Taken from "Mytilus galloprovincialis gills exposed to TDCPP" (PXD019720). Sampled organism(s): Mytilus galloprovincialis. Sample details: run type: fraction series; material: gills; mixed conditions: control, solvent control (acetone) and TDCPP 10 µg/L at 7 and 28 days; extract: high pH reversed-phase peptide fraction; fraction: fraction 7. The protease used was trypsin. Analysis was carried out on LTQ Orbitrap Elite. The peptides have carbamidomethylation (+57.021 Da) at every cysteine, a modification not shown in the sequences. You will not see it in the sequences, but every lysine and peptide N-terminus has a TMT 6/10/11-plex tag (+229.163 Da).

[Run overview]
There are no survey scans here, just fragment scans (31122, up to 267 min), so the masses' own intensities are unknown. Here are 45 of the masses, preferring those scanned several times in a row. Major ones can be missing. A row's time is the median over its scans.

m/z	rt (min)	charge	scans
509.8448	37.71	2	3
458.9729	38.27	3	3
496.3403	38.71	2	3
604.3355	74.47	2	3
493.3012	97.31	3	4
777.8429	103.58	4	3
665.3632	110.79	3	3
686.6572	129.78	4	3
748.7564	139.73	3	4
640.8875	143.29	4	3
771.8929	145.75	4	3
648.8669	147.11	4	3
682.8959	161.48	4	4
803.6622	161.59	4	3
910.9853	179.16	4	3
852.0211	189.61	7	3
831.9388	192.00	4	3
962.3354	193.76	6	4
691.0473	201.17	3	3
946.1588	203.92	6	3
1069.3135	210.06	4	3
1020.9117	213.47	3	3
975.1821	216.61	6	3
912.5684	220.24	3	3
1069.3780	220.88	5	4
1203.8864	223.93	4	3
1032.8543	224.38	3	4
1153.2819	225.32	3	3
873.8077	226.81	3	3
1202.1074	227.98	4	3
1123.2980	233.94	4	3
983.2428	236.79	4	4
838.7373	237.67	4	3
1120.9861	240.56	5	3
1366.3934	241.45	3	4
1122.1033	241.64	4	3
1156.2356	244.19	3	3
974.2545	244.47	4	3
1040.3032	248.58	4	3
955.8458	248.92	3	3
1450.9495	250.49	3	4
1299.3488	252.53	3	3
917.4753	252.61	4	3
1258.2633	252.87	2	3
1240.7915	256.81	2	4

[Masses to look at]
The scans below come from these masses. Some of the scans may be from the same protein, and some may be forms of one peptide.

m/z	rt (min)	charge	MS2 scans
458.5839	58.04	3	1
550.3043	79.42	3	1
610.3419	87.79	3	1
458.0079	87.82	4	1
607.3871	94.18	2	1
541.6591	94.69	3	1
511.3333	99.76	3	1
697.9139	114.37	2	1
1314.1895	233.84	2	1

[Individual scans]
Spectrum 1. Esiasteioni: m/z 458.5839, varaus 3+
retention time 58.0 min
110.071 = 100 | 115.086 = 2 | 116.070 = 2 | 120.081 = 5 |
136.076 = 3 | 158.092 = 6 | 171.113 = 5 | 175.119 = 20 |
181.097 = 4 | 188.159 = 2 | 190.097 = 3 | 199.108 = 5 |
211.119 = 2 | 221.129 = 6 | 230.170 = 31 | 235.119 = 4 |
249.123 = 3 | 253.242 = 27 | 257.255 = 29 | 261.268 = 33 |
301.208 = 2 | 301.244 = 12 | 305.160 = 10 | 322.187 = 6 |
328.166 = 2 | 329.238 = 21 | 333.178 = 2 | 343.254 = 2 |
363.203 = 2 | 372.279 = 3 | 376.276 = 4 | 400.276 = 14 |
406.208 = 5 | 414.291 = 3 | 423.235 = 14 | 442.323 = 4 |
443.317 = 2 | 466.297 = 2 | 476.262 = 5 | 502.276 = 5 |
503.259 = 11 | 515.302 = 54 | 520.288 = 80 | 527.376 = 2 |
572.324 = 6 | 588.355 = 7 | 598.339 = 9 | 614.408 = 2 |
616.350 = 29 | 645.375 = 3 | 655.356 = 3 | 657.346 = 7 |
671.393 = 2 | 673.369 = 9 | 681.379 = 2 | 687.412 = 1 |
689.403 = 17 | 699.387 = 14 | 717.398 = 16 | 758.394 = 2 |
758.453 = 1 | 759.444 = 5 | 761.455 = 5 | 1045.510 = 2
Fragment ions: 175.12 y_1 +R | 322.19 y_2 +F | 423.24 y_3 +T | 520.29 y_4 +P | 657.35 y_5 +H | 758.39 y_6 +T | 1045.51 y_9 +ADT | 329.24 b_1 +V | 400.28 b_2 +A | 515.30 b_3 +D | 616.35 b_4 +T | 717.40 b_5 +T | 476.26 b_7++ +HP | 158.09 y_1-NH3 | 305.16 y_2-NH3 | 406.21 y_3-NH3 | 502.28 y_4-H2O | 503.26 y_4-NH3 | 598.34 b_4-H2O | 699.39 b_5-H2O | 301.24 a_1 | 372.28 a_2 | 588.36 a_4 | 689.40 a_5 | 171.11 int PT-CO | 181.10 int PT-H2O | 199.11 int PT | 221.13 int TF-CO | 235.12 int HP | 249.12 int TF | 110.07 imm H | 120.08 imm F | 230.17 intact tag
First choice: VADTTHPTFR (confidence 0.99)
Source protein: VWFA domain-containing protein (MGAL_10B045153, A0A8B6F364)

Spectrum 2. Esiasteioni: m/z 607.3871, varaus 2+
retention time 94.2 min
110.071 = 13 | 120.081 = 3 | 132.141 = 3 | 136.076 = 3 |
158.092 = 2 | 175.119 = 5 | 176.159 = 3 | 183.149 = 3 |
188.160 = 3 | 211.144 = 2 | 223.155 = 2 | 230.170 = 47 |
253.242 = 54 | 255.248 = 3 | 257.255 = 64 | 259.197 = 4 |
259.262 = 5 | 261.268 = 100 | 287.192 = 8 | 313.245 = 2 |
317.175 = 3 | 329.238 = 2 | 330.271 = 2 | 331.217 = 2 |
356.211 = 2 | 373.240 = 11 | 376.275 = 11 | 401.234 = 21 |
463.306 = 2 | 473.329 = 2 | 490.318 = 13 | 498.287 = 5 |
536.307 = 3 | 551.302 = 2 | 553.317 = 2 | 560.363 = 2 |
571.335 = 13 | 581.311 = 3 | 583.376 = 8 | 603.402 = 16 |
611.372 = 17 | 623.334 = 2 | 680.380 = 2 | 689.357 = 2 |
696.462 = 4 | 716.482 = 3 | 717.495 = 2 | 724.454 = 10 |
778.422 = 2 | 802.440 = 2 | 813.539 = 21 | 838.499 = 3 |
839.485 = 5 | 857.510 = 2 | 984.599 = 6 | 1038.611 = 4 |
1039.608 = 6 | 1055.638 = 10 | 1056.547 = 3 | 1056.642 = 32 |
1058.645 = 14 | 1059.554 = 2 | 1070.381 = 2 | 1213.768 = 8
Fragment ions: 376.28 y_1 +K | 490.32 y_2 +N | 603.40 y_3 +L | 716.48 y_4 +L | 813.54 y_5 +P | 287.19 b_1 +G | 401.23 b_2 +N | 498.29 b_3 +P | 611.37 b_4 +L | 724.45 b_5 +L | 838.50 b_6 +N | 259.20 a_1 | 373.24 a_2 | 583.38 a_4 | 696.46 a_5 | 1213.77 parent | 230.17 intact tag
First choice: GNPLLNK (confidence 0.99)
Source protein: Protein CWC15 (MGAL_10B017151, A0A8B6DKK5)

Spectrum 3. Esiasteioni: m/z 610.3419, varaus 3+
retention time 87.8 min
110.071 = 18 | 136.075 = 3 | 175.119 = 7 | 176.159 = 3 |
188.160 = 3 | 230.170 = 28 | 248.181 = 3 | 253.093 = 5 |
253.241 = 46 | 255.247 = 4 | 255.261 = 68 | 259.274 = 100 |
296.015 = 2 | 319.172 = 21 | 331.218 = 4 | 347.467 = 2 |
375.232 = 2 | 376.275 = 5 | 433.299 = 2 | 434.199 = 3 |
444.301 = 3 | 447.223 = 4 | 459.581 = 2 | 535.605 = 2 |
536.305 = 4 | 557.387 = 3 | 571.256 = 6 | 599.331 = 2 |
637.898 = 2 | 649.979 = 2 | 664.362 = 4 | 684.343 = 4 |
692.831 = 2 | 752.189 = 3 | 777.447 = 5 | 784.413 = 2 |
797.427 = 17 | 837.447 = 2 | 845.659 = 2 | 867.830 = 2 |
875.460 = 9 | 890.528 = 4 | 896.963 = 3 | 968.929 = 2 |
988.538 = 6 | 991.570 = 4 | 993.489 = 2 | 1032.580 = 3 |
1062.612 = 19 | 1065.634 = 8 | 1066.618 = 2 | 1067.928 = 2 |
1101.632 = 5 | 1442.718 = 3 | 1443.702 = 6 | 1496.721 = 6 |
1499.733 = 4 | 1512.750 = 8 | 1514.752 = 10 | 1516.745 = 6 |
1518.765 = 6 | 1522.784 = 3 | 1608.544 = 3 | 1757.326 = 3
Fragment ions: 175.12 y_1 +R | 319.17 y_3 +SG | 434.20 y_4 +D | 571.26 y_5 +H | 684.34 y_6 +I | 797.43 y_7 +I | 447.22 b_2 +GC | 1032.58 b_5 +IKD | 110.07 imm H | 230.17 intact tag
First choice: GCIKDIIHDSGR (confidence 0.99)
Source protein: Large ribosomal subunit protein uL2 (MGAL_10B002447, A0A8B6C5C7)

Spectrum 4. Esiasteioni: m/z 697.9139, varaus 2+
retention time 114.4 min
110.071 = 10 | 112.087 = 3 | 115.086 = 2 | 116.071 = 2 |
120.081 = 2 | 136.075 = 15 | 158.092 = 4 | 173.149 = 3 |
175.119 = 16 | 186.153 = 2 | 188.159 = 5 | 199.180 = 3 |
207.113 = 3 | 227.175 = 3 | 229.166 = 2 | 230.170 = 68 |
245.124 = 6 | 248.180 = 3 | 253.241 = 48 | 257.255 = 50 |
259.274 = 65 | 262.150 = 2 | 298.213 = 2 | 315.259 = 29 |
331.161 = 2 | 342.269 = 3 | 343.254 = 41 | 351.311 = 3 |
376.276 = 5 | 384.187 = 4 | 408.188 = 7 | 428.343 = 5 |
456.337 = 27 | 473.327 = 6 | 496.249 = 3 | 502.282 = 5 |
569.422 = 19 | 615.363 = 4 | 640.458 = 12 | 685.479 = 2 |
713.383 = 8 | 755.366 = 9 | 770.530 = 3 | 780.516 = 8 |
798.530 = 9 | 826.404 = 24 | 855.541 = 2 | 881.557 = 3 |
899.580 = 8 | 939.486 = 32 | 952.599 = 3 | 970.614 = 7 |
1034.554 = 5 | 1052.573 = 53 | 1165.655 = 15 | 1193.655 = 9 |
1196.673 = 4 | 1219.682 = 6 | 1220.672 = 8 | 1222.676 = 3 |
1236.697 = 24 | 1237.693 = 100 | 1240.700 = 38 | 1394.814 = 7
Fragment ions: 175.12 y_1 +R | 262.15 y_2 +S | 496.25 y_4 +AY | 755.37 y_7 +GTT | 826.40 y_8 +A | 939.49 y_9 +I | 1052.57 y_10 +I | 343.25 b_1 +I | 456.34 b_2 +I | 569.42 b_3 +I | 640.46 b_4 +A | 798.53 b_6 +GT | 899.58 b_7 +T | 970.61 b_8 +A | 158.09 y_1-NH3 | 245.12 y_2-NH3 | 408.19 y_3-NH3 | 1034.55 y_10-H2O | 780.52 b_6-H2O | 881.56 b_7-H2O | 952.60 b_8-H2O | 315.26 a_1 | 428.34 a_2 | 770.53 a_6 | 1394.81 parent | 298.21 int IIA | 331.16 int AGTT | 112.09 imm R-NH3 | 136.08 imm Y | 230.17 intact tag
First choice: IIIAGTTAYSR (confidence 0.99)
Source protein: Serine hydroxymethyltransferase (MGAL_10B048734, A0A8B6GKD8)

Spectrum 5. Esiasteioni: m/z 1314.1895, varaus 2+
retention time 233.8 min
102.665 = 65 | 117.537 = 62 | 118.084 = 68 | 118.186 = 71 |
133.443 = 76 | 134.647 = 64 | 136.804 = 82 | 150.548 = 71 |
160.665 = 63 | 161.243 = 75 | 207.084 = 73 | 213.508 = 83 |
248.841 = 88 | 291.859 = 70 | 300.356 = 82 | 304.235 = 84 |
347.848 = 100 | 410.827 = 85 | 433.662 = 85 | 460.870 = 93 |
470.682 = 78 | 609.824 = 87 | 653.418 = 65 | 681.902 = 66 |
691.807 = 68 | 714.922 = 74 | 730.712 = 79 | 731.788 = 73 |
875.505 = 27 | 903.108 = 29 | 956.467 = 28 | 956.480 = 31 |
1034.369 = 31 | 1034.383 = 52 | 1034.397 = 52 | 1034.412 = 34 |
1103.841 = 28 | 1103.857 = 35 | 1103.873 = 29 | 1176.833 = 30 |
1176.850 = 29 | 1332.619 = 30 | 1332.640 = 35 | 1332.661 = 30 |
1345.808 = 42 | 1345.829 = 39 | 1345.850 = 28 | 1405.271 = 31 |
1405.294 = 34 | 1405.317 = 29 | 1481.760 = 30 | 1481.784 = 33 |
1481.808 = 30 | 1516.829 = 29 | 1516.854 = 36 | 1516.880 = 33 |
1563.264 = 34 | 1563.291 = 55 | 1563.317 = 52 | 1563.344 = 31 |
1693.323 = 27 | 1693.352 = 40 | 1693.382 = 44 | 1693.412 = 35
Fragment ions: nothing assigned
First choice: not identified

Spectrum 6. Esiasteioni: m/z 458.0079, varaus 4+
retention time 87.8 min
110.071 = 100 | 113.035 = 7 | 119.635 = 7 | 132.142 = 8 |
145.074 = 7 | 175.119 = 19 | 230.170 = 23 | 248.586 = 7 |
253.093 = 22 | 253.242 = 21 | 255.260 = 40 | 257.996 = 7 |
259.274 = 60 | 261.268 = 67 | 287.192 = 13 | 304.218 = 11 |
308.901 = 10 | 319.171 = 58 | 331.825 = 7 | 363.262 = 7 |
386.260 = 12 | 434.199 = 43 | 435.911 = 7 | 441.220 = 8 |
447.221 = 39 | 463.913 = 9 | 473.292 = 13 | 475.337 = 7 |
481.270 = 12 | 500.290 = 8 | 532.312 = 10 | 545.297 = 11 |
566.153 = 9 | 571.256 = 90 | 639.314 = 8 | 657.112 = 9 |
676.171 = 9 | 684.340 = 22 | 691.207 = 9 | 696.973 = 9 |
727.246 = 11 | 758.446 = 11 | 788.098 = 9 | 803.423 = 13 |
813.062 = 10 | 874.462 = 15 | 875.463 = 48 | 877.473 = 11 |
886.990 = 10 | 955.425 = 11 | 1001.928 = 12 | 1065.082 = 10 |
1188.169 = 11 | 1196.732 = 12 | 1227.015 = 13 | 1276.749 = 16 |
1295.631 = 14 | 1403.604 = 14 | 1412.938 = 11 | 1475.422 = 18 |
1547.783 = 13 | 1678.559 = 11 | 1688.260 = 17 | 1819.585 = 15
The same neutral mass as scan 3, at another charge and at about the same time. Shared peaks include that scan's b_2, y_1, y_3, y_4, y_5 and y_6.
Fragment ions: 175.12 y_1 +R | 319.17 y_3 +SG | 434.20 y_4 +D | 571.26 y_5 +H | 684.34 y_6 +I | 287.19 b_1 +G | 447.22 b_2 +C | 532.31 a_3 | 110.07 imm H | 230.17 intact tag
First choice: GCIKDIIHDSGR (confidence 0.99)
Source protein: Large ribosomal subunit protein uL2 (MGAL_10B002447, A0A8B6C5C7)

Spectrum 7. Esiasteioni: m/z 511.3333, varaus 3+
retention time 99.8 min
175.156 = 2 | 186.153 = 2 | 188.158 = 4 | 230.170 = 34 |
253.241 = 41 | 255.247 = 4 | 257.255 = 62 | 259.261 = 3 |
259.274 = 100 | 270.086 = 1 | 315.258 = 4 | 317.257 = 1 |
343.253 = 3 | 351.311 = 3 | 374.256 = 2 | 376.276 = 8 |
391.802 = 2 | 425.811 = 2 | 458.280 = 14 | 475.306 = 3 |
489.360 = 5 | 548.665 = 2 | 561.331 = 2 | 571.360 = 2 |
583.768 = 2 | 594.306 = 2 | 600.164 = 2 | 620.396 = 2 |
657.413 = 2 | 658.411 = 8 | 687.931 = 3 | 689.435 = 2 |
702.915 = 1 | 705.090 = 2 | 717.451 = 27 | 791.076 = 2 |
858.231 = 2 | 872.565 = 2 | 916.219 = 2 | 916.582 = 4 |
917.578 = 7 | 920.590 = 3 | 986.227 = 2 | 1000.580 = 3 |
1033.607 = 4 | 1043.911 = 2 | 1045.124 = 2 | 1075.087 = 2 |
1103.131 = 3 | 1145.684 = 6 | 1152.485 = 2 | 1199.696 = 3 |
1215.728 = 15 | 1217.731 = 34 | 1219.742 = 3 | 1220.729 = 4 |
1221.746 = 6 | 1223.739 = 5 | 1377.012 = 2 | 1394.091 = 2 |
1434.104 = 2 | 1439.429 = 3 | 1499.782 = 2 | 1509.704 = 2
Fragment ions: 376.28 y_1 +K | 489.36 y_2 +L | 620.40 y_3 +M | 717.45 y_4 +P | 343.25 b_1 +I | 458.28 b_2 +D | 315.26 a_1 | 230.17 intact tag
First choice: IDKPMLK (confidence 0.90)
Source protein: Large ribosomal subunit protein uL2 (MGAL_10B002447, A0A8B6C5C7)

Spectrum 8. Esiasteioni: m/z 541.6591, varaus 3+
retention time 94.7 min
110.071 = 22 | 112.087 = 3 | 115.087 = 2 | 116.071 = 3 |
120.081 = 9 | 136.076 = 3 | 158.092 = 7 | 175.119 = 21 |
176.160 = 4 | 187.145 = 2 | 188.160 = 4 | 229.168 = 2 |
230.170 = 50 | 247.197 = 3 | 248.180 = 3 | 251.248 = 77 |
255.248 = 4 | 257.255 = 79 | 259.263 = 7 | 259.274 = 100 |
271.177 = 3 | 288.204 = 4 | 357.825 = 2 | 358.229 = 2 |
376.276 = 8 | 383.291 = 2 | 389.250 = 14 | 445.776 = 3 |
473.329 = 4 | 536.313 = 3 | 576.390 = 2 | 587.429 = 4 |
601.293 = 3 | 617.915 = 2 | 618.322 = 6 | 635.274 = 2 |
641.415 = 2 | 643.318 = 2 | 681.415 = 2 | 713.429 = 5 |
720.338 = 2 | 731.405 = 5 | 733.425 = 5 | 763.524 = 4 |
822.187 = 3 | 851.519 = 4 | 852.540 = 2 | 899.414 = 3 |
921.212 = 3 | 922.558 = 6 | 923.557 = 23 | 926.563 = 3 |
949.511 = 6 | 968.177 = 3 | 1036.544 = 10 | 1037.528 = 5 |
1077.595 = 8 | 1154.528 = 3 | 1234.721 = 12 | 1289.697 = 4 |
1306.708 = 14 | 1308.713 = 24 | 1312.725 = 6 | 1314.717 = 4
Fragment ions: 175.12 y_1 +R | 288.20 y_2 +L | 389.25 y_3 +T | 618.32 y_5 +ND | 731.41 y_6 +I | 949.51 y_8 +AF | 1036.54 y_9 +S | 587.43 b_1 +K | 1234.72 b_7 | 158.09 y_1-NH3 | 271.18 y_2-NH3 | 601.29 y_5-NH3 | 112.09 imm R-NH3 | 120.08 imm F | 230.17 intact tag
First choice: KSAFINDTLR (confidence 0.99)
Source protein: Protein CWC15 (MGAL_10B017151, A0A8B6DKK5)

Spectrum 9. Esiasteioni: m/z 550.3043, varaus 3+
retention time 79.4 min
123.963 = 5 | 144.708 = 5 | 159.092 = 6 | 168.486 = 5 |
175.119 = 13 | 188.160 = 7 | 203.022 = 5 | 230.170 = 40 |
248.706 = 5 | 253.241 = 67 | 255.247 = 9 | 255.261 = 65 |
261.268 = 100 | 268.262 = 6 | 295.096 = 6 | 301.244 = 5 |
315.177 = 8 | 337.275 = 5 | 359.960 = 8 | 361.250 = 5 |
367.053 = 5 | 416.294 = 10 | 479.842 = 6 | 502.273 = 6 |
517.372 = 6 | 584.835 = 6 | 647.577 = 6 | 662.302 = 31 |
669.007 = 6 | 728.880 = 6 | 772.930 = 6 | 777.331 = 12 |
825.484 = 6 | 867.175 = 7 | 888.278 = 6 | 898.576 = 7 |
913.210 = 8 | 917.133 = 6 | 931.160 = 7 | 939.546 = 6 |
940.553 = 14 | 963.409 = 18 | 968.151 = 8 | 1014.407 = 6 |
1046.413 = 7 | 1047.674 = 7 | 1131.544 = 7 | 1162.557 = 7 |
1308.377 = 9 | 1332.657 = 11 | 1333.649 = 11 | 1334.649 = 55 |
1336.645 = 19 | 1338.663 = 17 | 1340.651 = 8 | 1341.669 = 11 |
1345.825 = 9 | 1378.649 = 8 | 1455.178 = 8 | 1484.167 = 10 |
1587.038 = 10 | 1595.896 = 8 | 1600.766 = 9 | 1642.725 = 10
Fragment ions: 175.12 y_1 +R | 502.27 y_5 | 662.30 y_6 +C | 777.33 y_7 +D | 963.41 y_8 +W | 301.24 a_1 | 159.09 imm W | 230.17 intact tag
First choice: VKWDCGNVGR (confidence 0.90)
Source protein: VWFA domain-containing protein (MGAL_10B045153, A0A8B6F364)

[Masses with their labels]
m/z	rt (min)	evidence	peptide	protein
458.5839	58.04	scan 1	VADTTHPTFR	VWFA domain-containing protein (A0A8B6F364)
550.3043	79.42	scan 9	VKWDCGNVGR	VWFA domain-containing protein (A0A8B6F364)
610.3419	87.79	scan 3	GCIKDIIHDSGR	Large ribosomal subunit protein uL2 (A0A8B6C5C7)
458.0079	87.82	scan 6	GCIKDIIHDSGR	Large ribosomal subunit protein uL2 (A0A8B6C5C7)
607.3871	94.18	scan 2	GNPLLNK	Protein CWC15 (A0A8B6DKK5)
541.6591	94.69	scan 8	KSAFINDTLR	Protein CWC15 (A0A8B6DKK5)
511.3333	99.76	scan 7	IDKPMLK	Large ribosomal subunit protein uL2 (A0A8B6C5C7)
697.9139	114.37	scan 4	IIIAGTTAYSR	Serine hydroxymethyltransferase (A0A8B6GKD8)
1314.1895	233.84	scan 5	unlabelled	-

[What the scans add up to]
- Scans 1 and 9: 2 peptides of VWFA domain-containing protein (MGAL_10B045153, A0A8B6F364). These scans cover residues 298-307 and 757-766 of its 874 residues.
- Scans 2 and 8: 2 peptides of Protein CWC15 (MGAL_10B017151, A0A8B6DKK5). These scans cover residues 161-167 and 197-206 of its 219 residues.
- Scans 3, 6 and 7: 2 peptides of Large ribosomal subunit protein uL2 (MGAL_10B002447, A0A8B6C5C7). These scans cover residues 43-54 and 175-181 of its 260 residues.